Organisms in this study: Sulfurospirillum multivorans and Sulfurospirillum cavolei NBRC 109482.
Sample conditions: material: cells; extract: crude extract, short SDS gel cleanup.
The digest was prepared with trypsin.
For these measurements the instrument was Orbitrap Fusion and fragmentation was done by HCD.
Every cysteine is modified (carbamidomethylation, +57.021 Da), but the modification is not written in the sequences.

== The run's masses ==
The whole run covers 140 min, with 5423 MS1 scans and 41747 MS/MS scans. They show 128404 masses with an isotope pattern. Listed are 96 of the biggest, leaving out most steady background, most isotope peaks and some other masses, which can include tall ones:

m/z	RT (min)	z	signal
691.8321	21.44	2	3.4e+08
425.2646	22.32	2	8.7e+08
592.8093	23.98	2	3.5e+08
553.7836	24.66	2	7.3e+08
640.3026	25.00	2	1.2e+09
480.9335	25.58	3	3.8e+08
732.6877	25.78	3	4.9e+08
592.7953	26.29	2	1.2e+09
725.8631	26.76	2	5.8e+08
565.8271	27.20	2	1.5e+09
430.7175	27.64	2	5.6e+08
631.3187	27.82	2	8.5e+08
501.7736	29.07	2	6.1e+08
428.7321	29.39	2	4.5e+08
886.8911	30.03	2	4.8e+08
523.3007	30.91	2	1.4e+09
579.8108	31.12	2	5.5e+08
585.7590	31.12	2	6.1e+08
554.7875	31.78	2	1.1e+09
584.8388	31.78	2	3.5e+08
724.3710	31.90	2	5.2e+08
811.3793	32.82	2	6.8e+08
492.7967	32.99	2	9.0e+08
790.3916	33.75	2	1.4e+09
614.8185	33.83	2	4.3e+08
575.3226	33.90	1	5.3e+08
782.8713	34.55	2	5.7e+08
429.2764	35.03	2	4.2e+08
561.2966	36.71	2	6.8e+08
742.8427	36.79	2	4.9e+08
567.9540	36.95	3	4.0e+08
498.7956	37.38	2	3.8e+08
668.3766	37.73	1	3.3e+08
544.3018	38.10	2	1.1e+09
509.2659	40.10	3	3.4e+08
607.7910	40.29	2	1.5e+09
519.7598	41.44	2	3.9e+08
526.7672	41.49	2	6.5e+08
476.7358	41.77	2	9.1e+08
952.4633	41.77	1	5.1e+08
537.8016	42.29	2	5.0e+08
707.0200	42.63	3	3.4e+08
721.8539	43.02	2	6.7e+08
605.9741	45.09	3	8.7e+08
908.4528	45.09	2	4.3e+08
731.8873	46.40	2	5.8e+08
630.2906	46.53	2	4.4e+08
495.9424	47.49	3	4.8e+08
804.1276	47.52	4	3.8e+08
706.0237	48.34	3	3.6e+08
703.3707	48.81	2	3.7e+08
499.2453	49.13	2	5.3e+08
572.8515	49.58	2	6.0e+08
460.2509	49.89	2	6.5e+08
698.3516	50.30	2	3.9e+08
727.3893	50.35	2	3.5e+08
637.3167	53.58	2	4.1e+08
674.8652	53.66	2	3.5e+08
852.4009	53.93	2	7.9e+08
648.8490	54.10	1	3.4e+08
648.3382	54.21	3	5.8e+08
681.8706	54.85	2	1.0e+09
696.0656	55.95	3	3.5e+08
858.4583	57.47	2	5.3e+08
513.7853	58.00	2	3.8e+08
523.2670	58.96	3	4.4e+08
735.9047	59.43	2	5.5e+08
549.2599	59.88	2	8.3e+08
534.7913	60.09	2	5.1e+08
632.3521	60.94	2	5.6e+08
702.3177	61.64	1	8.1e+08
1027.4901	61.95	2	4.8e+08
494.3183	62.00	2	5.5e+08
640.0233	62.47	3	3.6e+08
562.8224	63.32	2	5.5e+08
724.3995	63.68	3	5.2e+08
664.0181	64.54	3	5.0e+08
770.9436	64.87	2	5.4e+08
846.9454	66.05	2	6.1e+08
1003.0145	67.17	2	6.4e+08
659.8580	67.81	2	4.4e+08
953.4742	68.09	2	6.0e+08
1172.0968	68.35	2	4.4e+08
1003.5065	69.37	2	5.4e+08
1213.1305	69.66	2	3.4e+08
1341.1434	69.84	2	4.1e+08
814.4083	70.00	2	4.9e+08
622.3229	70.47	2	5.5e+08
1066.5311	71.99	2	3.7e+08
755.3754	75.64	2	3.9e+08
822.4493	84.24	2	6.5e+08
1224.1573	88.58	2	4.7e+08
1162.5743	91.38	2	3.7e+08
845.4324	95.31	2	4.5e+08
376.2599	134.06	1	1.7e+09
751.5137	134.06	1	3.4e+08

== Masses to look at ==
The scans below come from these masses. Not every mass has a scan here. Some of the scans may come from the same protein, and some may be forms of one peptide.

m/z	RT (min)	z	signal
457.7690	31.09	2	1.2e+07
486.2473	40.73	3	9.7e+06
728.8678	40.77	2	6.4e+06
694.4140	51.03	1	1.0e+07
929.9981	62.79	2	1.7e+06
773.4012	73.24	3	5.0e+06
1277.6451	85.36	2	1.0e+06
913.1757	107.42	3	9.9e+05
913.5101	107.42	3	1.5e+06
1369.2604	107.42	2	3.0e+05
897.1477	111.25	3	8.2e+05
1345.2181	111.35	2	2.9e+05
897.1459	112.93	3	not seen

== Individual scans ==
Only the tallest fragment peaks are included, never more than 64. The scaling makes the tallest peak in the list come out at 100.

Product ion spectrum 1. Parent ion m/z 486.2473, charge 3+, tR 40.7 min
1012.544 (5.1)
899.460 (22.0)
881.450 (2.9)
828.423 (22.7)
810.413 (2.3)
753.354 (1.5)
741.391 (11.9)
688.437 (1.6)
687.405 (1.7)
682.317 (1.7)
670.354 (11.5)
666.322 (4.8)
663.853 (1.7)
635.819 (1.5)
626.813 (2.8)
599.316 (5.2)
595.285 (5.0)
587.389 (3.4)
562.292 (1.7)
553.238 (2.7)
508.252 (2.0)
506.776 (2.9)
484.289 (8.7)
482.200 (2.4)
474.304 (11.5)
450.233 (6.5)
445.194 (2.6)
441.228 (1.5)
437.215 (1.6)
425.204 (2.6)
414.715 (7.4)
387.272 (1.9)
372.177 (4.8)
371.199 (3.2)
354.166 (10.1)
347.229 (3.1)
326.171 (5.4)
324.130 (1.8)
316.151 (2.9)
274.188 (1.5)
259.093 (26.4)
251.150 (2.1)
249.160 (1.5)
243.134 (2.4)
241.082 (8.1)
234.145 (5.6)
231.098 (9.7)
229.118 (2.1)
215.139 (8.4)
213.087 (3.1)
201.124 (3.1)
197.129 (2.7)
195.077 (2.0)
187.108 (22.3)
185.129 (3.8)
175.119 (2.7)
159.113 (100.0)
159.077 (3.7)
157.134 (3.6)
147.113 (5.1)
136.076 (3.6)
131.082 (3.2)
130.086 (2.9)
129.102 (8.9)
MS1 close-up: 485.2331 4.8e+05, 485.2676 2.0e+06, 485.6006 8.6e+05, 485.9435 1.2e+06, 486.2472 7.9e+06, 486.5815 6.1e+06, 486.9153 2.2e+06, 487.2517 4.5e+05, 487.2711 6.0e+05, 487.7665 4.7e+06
First choice: SVEEIASAADHLSK
Probability correct: 99%
Protein: Methyl-accepting chemotaxis protein (SMUL_1351, A0AA86E2B2)
Interpreted peaks:
  129.102 y1-H2O
  130.086 y1-NH3
  131.082 int AS-CO
  147.113 y1
  157.134 int IA-CO
  159.077 int AS
  159.113 a2
  185.129 int IA
  187.108 b2
  201.124 int LS
  215.139 int EI-CO
  229.118 int VE
  231.098 int EE-CO
  234.145 y2
  241.082 int EE-H2O
  243.134 int EI
  251.150 int HL
  259.093 int EE
  316.151 b3
  324.130 int ADH
  347.229 y3
  354.166 int EEI-H2O
  371.199 y7(2+)
  372.177 int EEI
  414.715 y8(2+)
  437.215 int ADHL
  441.228 y9-H2O(2+)
  445.194 b4
  450.233 y9(2+)
  484.289 y4
  506.776 y10(2+)
  562.292 y11-H2O(2+)
  599.316 y5
  626.813 y12-H2O(2+)
  635.819 y12(2+)
  670.354 y6
  741.391 y7
  810.413 y8-H2O
  828.423 y8
  881.450 y9-H2O
  899.460 y9
  1012.544 y10
Probable co-eluting peptide: EGENKPLTISIVR/3 at m/z 485.94, with y1 175.119, y2 274.188, y3 387.272, y4 474.304, y5 587.389, y6 688.437

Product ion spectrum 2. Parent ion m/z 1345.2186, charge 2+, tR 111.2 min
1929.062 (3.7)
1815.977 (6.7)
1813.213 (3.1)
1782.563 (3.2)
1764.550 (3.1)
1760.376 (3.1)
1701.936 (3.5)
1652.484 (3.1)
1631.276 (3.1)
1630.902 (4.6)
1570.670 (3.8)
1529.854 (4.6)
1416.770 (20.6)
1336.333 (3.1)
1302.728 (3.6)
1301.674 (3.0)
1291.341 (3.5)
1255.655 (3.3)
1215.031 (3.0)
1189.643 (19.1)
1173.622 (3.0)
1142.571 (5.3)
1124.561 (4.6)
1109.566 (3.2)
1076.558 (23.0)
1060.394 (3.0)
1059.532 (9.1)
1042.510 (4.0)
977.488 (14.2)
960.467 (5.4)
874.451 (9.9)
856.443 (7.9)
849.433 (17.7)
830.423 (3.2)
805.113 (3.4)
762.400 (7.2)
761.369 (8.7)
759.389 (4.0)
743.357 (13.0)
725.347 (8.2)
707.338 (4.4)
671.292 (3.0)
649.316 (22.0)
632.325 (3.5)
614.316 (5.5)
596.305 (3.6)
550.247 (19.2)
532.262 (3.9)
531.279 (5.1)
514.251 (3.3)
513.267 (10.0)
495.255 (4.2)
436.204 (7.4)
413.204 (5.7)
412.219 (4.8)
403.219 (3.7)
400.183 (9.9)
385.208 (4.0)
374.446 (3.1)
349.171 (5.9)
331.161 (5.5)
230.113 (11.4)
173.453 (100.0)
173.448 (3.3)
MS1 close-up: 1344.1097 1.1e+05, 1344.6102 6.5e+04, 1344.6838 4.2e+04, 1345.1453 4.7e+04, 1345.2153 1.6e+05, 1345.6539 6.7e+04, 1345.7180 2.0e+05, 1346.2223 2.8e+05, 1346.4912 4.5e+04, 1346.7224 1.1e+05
First choice: TQTSLTEINATINIIVQSIVNSSDK
Probability correct: 99%
Protein: Methyl-accepting chemotaxis protein (SMUL_1351, A0AA86E2B2)
Interpreted peaks:
  230.113 b2
  331.161 b3
  349.171 y3
  400.183 b4-H2O
  403.219 int TSLT
  436.204 y4
  513.267 b5-H2O
  514.251 b5-NH3
  531.279 b5
  550.247 y5
  614.316 b6-H2O
  632.325 b6
  649.316 y6
  743.357 b7-H2O
  761.369 b7
  762.400 y7
  849.433 y8
  856.443 b8-H2O
  874.451 b8
  960.467 y9-NH3
  977.488 y9
  1042.510 b10-NH3
  1059.532 b10
  1076.558 y10
  1142.571 b11-H2O
  1189.643 y11
  1255.655 b12-H2O
  1302.728 y12
  1416.770 y13
  1529.854 y14
  1630.902 y15
  1701.936 y16
  1815.977 y17
  1929.062 y18

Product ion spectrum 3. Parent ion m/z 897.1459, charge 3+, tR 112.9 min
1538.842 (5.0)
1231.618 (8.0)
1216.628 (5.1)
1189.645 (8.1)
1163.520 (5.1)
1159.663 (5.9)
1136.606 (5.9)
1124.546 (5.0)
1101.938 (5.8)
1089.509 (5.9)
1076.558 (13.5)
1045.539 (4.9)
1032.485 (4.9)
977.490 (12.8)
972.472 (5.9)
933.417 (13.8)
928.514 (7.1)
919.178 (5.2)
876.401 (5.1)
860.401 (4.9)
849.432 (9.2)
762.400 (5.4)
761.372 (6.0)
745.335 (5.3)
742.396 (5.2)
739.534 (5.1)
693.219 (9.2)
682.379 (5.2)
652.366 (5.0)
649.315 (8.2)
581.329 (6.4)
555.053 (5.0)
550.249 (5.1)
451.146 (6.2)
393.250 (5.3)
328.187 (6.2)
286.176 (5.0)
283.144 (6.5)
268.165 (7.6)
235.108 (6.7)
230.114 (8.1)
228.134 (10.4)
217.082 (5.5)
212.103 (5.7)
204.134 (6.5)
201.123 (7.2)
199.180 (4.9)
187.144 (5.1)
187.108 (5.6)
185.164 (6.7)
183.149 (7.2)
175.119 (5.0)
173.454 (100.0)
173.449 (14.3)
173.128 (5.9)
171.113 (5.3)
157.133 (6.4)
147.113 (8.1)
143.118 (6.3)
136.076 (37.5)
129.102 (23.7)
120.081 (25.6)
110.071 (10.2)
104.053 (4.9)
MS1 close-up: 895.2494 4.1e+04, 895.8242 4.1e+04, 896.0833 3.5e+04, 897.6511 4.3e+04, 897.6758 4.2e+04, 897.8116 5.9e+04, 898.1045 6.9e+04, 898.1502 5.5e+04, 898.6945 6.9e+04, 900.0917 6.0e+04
The same neutral mass as scan 2, in a different charge state, but 2 min later. Shared peaks include that scan's b7, y5, y6, y7, y8, y9, y10 and y11.
First choice: TQTSLTEINATINIIVQSIVNSSDK
Probability correct: 90%
Protein: Methyl-accepting chemotaxis protein (SMUL_1351, A0AA86E2B2)
Interpreted peaks:
  129.102 y1-H2O
  147.113 y1
  212.103 b2-H2O
  230.114 b2
  550.249 y5
  649.315 y6
  761.372 b7
  762.400 y7
  849.432 y8
  977.490 y9
  1076.558 y10
  1189.645 y11

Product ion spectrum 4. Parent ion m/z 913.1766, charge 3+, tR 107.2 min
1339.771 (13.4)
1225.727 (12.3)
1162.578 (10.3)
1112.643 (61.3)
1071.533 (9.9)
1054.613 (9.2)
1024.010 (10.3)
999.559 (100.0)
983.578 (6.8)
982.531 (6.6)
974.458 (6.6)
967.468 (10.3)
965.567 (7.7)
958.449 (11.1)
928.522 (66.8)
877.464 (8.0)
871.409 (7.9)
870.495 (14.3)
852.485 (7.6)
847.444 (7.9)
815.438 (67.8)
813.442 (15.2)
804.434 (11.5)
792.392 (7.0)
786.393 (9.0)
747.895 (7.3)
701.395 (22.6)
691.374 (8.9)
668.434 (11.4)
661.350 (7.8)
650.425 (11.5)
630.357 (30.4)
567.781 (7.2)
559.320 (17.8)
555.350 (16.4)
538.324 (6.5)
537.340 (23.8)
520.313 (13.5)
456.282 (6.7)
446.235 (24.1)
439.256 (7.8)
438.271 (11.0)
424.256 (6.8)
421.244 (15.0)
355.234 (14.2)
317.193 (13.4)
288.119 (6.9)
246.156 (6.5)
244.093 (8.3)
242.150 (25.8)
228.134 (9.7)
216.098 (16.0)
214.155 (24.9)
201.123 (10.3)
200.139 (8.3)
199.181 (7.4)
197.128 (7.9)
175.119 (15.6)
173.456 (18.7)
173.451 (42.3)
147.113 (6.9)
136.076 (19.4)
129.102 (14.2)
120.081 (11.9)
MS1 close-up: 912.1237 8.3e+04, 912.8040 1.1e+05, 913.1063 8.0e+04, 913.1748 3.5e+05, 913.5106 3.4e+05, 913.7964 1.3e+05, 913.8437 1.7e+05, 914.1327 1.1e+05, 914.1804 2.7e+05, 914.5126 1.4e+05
First choice: QILTVISDIADQTNLLALNAAIEAAR
Probability correct: 99%
Protein: Methyl-accepting chemotaxis protein (SMUL_1351, A0AA86E2B2)
Interpreted peaks:
  175.119 y1
  200.139 int NL-CO
  201.123 int TV
  214.155 a2
  216.098 int TN
  228.134 int NL
  242.150 b2
  244.093 int DQ
  246.156 y2
  317.193 y3
  355.234 b3
  438.271 b4-H2O
  439.256 b4-NH3
  446.235 y4
  456.282 b4
  537.340 b5-H2O
  538.324 b5-NH3
  555.350 b5
  559.320 y5
  630.357 y6
  650.425 b6-H2O
  668.434 b6
  701.395 y7
  815.438 y8
  852.485 b8-H2O
  870.495 b8
  928.522 y9
  965.567 b9-H2O
  982.531 y10-NH3
  983.578 b9
  999.559 y10
  1054.613 b10
  1112.643 y11
  1225.727 y12
  1339.771 y13

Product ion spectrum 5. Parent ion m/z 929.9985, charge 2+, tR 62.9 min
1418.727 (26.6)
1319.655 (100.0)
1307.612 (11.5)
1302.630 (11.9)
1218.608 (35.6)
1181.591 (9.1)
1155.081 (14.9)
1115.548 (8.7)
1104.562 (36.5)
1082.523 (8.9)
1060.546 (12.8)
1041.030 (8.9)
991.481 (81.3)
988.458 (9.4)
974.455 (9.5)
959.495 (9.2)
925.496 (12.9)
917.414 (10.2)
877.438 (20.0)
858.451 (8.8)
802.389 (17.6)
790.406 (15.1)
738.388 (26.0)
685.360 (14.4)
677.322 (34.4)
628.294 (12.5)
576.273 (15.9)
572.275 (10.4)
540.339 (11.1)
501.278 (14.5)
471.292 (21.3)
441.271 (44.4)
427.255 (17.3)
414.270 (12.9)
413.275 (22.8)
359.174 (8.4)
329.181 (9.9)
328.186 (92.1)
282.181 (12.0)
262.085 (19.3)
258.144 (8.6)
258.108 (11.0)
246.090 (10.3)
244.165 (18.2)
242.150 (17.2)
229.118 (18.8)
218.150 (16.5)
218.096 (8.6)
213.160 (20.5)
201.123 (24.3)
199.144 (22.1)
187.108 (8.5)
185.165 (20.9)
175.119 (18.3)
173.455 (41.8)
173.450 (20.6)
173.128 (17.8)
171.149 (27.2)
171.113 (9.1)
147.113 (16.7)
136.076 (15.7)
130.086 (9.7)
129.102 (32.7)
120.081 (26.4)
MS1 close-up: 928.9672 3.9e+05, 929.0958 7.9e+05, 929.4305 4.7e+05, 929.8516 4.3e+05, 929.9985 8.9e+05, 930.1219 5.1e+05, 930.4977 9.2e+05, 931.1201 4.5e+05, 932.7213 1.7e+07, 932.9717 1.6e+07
First choice: IVDLVTNINSITSENAR
Probability correct: 99%
Protein: Methyl-accepting chemotaxis protein (SMUL_1351, A0AA86E2B2)
Interpreted peaks:
  173.128 int VT-CO
  175.119 y1
  185.165 a2
  201.123 int VT
  213.160 b2
  229.118 int DL
  328.186 b3
  329.181 int TNI
  413.275 a4
  427.255 int VDLV
  441.271 b4
  540.339 b5
  576.273 y5
  677.322 y6
  790.406 y7
  877.438 y8
  974.455 y9-NH3
  991.481 y9
  1104.562 y10
  1218.608 y11
  1302.630 y12-NH3
  1319.655 y12
  1418.727 y13

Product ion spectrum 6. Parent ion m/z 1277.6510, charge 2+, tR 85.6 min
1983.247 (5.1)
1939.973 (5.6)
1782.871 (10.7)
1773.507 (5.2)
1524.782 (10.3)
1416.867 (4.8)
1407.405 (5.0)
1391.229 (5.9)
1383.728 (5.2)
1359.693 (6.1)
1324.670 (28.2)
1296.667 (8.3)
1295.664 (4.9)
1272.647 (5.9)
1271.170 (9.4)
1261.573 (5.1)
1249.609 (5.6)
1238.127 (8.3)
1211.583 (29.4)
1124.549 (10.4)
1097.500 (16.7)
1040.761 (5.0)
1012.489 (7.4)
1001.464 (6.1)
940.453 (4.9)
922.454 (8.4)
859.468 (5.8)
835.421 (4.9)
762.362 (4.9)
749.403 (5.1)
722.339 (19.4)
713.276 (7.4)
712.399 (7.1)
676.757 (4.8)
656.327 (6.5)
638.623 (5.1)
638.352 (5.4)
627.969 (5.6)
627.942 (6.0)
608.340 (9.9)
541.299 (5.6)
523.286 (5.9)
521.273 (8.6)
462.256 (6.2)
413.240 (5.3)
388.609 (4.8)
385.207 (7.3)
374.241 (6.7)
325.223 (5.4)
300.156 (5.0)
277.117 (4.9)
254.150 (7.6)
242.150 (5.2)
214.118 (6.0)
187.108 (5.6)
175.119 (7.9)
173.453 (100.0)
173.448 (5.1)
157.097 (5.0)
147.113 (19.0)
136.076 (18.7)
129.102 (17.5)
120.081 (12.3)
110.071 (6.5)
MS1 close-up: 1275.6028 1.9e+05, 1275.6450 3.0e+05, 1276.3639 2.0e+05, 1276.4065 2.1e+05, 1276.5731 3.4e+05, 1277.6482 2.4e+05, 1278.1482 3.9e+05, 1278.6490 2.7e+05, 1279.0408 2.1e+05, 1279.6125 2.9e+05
First choice: LASVSTNVEESIISTTSIMEESVK
Probability correct: 90%
Protein: Methyl-accepting chemotaxis protein (SMUL_1351, A0AA86E2B2)
Interpreted peaks:
  129.102 y1-H2O
  147.113 y1
  254.150 b3-H2O
  462.256 y4
  541.299 b6-H2O
  656.327 b7-NH3
  722.339 y6
  835.421 y7
  922.454 y8
  1012.489 b10-H2O
  1124.549 y10
  1211.583 y11
  1324.670 y12
  1524.782 y14
  1782.871 y16

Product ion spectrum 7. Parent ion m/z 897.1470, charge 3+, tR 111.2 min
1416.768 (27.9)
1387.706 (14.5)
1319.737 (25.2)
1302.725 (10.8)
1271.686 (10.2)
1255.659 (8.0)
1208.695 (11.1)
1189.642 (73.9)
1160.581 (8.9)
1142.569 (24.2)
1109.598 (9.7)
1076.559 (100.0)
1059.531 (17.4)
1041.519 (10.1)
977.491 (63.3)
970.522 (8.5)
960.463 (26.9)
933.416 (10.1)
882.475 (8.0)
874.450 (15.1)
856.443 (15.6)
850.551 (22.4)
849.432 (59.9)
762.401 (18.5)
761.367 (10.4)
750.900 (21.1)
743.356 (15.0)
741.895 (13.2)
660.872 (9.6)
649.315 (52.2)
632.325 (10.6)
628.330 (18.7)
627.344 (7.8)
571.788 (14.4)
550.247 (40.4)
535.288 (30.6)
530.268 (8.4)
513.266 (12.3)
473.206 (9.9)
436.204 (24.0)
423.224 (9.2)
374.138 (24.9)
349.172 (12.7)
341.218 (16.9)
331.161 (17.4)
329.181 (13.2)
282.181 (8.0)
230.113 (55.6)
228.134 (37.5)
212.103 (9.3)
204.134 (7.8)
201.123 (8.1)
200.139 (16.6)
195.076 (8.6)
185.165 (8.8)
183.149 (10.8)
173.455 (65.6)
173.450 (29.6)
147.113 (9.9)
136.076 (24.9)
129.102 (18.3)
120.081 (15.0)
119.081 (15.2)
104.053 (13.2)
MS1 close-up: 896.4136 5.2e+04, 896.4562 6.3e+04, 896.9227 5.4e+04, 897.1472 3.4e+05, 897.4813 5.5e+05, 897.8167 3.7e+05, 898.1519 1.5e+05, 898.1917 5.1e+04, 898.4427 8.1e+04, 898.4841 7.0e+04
Same precursor as scan 3, but 2 min earlier. Shared peaks include scan 3's y1, y5, y6, y7, y8, y9, y10 and y11.
First choice: TQTSLTEINATINIIVQSIVNSSDK
Probability correct: 99%
Protein: Methyl-accepting chemotaxis protein (SMUL_1351, A0AA86E2B2)
Interpreted peaks:
  129.102 y1-H2O
  147.113 y1
  200.139 int IN-CO
  201.123 int SL
  212.103 b2-H2O
  228.134 int IN
  230.113 b2
  329.181 int TIN
  331.161 b3
  341.218 int INI
  349.172 y3
  436.204 y4
  513.266 b5-H2O
  530.268 y10-NH3(2+)
  550.247 y5
  632.325 b6
  649.315 y6
  743.356 b7-H2O
  761.367 b7
  762.401 y7
  849.432 y8
  856.443 b8-H2O
  874.450 b8
  960.463 y9-NH3
  977.491 y9
  1041.519 b10-H2O
  1059.531 b10
  1076.559 y10
  1142.569 b11-H2O
  1160.581 b11
  1189.642 y11
  1255.659 b12-H2O
  1302.725 y12
  1387.706 b13
  1416.768 y13

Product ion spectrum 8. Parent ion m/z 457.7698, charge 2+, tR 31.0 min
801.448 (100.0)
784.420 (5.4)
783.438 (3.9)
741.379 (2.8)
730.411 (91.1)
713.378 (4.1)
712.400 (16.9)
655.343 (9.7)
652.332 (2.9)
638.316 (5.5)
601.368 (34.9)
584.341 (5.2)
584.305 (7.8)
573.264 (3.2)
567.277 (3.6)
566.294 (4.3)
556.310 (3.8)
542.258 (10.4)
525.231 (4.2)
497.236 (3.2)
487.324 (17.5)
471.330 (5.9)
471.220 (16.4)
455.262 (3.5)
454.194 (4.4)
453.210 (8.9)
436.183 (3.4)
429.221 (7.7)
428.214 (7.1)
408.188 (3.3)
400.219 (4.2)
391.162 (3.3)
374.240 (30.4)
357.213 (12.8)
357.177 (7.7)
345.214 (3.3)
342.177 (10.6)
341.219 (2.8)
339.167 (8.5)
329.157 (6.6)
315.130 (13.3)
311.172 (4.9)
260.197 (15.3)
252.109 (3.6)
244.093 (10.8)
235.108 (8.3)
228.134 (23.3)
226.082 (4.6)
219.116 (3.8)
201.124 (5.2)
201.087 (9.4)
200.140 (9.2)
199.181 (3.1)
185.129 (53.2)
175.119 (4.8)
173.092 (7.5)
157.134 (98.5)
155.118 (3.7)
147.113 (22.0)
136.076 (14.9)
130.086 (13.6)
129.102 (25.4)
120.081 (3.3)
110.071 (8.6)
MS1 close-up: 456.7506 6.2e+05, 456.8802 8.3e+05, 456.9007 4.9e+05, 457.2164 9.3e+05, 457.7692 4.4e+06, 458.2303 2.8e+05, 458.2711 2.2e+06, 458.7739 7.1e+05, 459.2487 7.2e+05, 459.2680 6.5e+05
First choice: LAENLNLK
Probability correct: 50%
Close rivals: LAENLNIK - 50%
Protein: Methyl-accepting chemotaxis protein (SMUL_1351, A0AA86E2B2)
Interpreted peaks (top candidate):
  129.102 y1-H2O
  130.086 y1-NH3
  147.113 y1
  157.134 a2
  173.092 int AE-CO
  185.129 b2
  200.140 int NL-CO
  201.087 int AE
  226.082 int EN-H2O
  228.134 int NL
  244.093 int EN
  260.197 y2
  315.130 int AEN
  339.167 int ENL-H2O
  341.219 int LNL
  342.177 int NLN
  357.177 int ENL
  357.213 y3-NH3
  374.240 y3
  400.219 a4
  428.214 b4
  455.262 int NLNL
  471.220 int ENLN
  487.324 y4
  584.341 y5-NH3
  601.368 y5
  638.316 b6-NH3
  655.343 b6
  712.400 y6-H2O
  713.378 y6-NH3
  730.411 y6
  783.438 y7-H2O
  784.420 y7-NH3
  801.448 y7

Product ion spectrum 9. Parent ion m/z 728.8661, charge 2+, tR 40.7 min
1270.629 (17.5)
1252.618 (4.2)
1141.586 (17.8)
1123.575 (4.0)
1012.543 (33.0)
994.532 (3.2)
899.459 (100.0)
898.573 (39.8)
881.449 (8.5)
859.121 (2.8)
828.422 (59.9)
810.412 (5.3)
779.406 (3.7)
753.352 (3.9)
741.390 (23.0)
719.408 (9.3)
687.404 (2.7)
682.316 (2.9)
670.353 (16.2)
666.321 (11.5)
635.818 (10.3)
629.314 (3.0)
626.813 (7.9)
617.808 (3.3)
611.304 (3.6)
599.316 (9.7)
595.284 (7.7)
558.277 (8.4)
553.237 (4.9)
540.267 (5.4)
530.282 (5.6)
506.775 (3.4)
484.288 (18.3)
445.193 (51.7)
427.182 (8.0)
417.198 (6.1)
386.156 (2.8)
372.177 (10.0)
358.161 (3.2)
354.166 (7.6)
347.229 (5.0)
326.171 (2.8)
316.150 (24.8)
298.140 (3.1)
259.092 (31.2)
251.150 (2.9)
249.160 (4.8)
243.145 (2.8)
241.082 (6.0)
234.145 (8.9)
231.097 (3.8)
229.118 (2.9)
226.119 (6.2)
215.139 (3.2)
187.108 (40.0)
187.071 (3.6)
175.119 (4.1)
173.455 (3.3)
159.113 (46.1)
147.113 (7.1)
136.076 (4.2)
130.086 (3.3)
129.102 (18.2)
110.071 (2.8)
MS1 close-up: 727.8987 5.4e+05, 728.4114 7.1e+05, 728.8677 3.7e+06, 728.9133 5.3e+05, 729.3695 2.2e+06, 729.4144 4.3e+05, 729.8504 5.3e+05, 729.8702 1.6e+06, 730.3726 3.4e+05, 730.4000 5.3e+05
The same neutral mass as scan 1, in a different charge state and at about the same time. Recurring here: scan 1's y5, y6, y7, y8, y9, y10, y10(2+) and y12(2+).
First choice: SVEEIASAADHLSK
Probability correct: 99%
Protein: Methyl-accepting chemotaxis protein (SMUL_1351, A0AA86E2B2)
Interpreted peaks:
  110.071 immonium H
  129.102 y1-H2O
  130.086 y1-NH3
  147.113 y1
  159.113 a2
  187.071 int AD
  187.108 b2
  229.118 int VE
  231.097 int EE-CO
  234.145 y2
  241.082 int EE-H2O
  251.150 int HL
  259.092 int EE
  298.140 b3-H2O
  316.150 b3
  347.229 y3
  354.166 int EEI-H2O
  358.161 int VEE
  372.177 int EEI
  417.198 a4
  427.182 b4-H2O
  445.193 b4
  484.288 y4
  506.775 y10(2+)
  530.282 a5
  540.267 b5-H2O
  558.277 b5
  599.316 y5
  611.304 b6-H2O
  626.813 y12-H2O(2+)
  629.314 b6
  635.818 y12(2+)
  670.353 y6
  741.390 y7
  810.412 y8-H2O
  828.422 y8
  881.449 y9-H2O
  899.459 y9
  994.532 y10-H2O
  1012.543 y10
  1123.575 y11-H2O
  1141.586 y11
  1252.618 y12-H2O
  1270.629 y12

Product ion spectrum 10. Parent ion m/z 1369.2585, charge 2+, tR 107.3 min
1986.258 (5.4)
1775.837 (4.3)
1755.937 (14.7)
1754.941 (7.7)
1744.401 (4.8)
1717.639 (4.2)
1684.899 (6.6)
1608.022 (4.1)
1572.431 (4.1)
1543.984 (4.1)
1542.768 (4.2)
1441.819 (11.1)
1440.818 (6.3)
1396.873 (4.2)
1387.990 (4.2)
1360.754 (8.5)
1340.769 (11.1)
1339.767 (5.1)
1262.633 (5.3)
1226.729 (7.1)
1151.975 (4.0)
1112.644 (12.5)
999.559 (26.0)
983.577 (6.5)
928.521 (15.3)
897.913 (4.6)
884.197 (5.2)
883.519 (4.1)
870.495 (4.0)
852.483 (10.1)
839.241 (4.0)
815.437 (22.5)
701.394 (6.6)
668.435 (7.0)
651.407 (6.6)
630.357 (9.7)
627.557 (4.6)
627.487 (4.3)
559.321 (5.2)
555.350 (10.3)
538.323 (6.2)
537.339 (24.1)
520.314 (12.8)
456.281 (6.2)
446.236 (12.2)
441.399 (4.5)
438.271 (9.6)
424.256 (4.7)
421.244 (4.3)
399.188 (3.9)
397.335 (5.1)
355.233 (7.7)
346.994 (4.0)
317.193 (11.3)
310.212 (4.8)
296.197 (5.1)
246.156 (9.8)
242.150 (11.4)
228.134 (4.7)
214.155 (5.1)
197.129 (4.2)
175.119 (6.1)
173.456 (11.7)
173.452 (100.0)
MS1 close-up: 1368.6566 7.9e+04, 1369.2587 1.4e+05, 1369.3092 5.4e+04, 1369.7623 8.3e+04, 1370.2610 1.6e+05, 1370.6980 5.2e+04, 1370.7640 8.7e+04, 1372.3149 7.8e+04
The same neutral mass as scan 4, at another charge and at about the same time. The peaks in common include that scan's y5, y6, y7, y8, y9, y10, y11 and y13.
First choice: QILTVISDIADQTNLLALNAAIEAAR
Probability correct: 99%
Protein: Methyl-accepting chemotaxis protein (SMUL_1351, A0AA86E2B2)
Interpreted peaks:
  175.119 y1
  214.155 a2
  228.134 int NL
  242.150 b2
  246.156 y2
  317.193 y3
  355.233 b3
  438.271 b4-H2O
  446.236 y4
  456.281 b4
  537.339 b5-H2O
  538.323 b5-NH3
  555.350 b5
  559.321 y5
  630.357 y6
  651.407 b6-NH3
  668.435 b6
  701.394 y7
  815.437 y8
  852.483 b8-H2O
  870.495 b8
  928.521 y9
  983.577 b9
  999.559 y10
  1112.644 y11
  1339.767 y13
  1360.754 parent-NH3(2+)
  1440.818 y14
  1441.819 y14+i
  1754.941 y17
  1755.937 y17+i

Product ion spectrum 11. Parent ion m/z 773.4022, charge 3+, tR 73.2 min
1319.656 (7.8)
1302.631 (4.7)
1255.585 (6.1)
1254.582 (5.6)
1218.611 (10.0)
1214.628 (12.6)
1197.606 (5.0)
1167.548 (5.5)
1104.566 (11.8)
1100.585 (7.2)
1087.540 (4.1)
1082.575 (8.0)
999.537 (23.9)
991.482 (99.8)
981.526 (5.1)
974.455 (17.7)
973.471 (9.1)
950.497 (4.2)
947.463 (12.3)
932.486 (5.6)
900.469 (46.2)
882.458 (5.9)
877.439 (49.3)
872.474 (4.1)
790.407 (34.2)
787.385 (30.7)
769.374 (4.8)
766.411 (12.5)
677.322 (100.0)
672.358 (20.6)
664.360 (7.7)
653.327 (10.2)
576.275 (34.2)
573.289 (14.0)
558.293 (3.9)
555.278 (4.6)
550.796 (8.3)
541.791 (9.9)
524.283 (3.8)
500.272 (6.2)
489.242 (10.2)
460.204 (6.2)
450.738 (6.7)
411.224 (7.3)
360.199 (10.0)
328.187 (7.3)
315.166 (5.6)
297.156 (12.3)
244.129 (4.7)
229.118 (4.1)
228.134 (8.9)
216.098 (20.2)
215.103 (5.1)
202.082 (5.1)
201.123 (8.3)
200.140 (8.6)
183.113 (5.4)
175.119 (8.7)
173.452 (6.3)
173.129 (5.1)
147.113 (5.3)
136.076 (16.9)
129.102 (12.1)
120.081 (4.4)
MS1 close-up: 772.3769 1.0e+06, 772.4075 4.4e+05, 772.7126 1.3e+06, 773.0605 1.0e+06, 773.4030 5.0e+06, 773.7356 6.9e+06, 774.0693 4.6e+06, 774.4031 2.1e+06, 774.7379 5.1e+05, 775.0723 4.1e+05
Relative to scan 5, this peptide measures about 459.20 Da heavier. Shared peaks include scan 5's y5, y6, y7, y8, y9, y10, y11 and y12. Shifted by that mass: scan 5's b2 to 672.358 (b6 here), b3 to 787.385 (b7 here), b4 to 900.469 (b8 here), b5 to 999.537 (b9 here).
First choice: DTDKIVDLVTNINSITSENAR
Probability correct: 99%
Protein: Methyl-accepting chemotaxis protein (SMUL_1351, A0AA86E2B2)
Interpreted peaks:
  173.129 int VT-CO
  175.119 y1
  183.113 int VT-H2O
  200.140 int NI-CO
  201.123 int VT
  202.082 int NS
  215.103 int VD
  216.098 int TN
  228.134 int NI
  229.118 int DL
  244.129 int DK
  297.156 int VTN-H2O
  315.166 int VTN
  328.187 int IVD
  360.199 y3
  450.738 b8(2+)
  460.204 b4
  489.242 y4
  500.272 b9(2+)
  541.791 b10-H2O(2+)
  550.796 b10(2+)
  555.278 b5-H2O
  573.289 b5
  576.275 y5
  664.360 b12(2+)
  672.358 b6
  677.322 y6
  766.411 y14(2+)
  769.374 b7-H2O
  787.385 b7
  790.407 y7
  872.474 a8
  877.439 y8
  882.458 b8-H2O
  900.469 b8
  973.471 y9-H2O
  974.455 y9-NH3
  981.526 b9-H2O
  991.482 y9
  999.537 b9
  1082.575 b10-H2O
  1087.540 y10-NH3
  1100.585 b10
  1104.566 y10
  1197.606 b11-NH3
  1214.628 b11
  1218.611 y11
  1302.631 y12-NH3
  1319.656 y12

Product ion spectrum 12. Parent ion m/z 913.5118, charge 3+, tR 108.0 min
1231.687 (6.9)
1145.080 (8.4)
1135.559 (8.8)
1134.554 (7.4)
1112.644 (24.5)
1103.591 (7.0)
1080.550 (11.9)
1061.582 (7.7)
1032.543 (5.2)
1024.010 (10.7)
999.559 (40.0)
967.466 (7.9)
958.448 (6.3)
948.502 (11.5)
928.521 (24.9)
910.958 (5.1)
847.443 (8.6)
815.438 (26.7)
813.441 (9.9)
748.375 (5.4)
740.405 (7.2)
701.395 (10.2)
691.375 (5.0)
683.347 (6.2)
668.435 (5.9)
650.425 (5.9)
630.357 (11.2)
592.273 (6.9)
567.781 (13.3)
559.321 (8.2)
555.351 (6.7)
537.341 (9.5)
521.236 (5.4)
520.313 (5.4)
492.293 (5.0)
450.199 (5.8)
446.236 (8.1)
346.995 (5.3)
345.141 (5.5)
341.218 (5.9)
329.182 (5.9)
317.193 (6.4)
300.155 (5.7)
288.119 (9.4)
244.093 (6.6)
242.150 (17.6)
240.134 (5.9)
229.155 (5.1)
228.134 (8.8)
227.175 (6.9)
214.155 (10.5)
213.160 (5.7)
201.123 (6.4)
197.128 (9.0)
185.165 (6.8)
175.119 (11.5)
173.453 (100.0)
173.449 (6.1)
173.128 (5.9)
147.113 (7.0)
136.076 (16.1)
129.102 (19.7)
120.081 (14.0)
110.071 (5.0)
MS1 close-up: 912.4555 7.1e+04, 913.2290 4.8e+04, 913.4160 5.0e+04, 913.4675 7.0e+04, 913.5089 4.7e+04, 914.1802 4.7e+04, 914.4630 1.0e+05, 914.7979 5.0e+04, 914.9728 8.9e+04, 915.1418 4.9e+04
First choice: QILTVISDIADQTNLLALNAAIEAAR selected as M+1
Probability correct: 99%
Protein: Methyl-accepting chemotaxis protein (SMUL_1351, A0AA86E2B2)
Interpreted peaks:
  175.119 y1
  214.155 a2
  242.150 b2
  300.155 int DIA
  317.193 y3
  329.182 int TNL
  341.218 int NLL
  345.141 int DQT
  446.236 y4
  537.341 b5-H2O
  555.351 b5
  559.321 y5
  630.357 y6
  650.425 b6-H2O
  668.435 b6
  701.395 y7
  815.438 y8
  928.521 y9
  999.559 y10
  1112.644 y11

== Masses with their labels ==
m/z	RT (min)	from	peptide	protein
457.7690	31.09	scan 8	LAENLNLK (I or L uncertain)	Methyl-accepting chemotaxis protein (A0AA86E2B2)
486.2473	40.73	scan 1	SVEEIASAADHLSK	Methyl-accepting chemotaxis protein (A0AA86E2B2)
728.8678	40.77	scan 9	SVEEIASAADHLSK	Methyl-accepting chemotaxis protein (A0AA86E2B2)
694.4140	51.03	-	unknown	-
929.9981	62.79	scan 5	IVDLVTNINSITSENAR	Methyl-accepting chemotaxis protein (A0AA86E2B2)
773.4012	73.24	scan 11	DTDKIVDLVTNINSITSENAR	Methyl-accepting chemotaxis protein (A0AA86E2B2)
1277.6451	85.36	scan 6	LASVSTNVEESIISTTSIMEESVK	Methyl-accepting chemotaxis protein (A0AA86E2B2)
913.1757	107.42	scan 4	QILTVISDIADQTNLLALNAAIEAAR	Methyl-accepting chemotaxis protein (A0AA86E2B2)
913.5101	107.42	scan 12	QILTVISDIADQTNLLALNAAIEAAR selected as M+1	Methyl-accepting chemotaxis protein (A0AA86E2B2)
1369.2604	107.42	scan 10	QILTVISDIADQTNLLALNAAIEAAR	Methyl-accepting chemotaxis protein (A0AA86E2B2)
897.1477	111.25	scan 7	TQTSLTEINATINIIVQSIVNSSDK	Methyl-accepting chemotaxis protein (A0AA86E2B2)
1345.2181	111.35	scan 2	TQTSLTEINATINIIVQSIVNSSDK	Methyl-accepting chemotaxis protein (A0AA86E2B2)
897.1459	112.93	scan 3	TQTSLTEINATINIIVQSIVNSSDK	Methyl-accepting chemotaxis protein (A0AA86E2B2)

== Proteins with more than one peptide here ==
- Scans 1, 2, 3, 4, 5, 6, 7, 8, 9, 10, 11 and 12: 7 peptides of Methyl-accepting chemotaxis protein (SMUL_1351, A0AA86E2B2). These scans cover residues 368-393, 415-439, 450-473 and 488-530 of its 535 residues.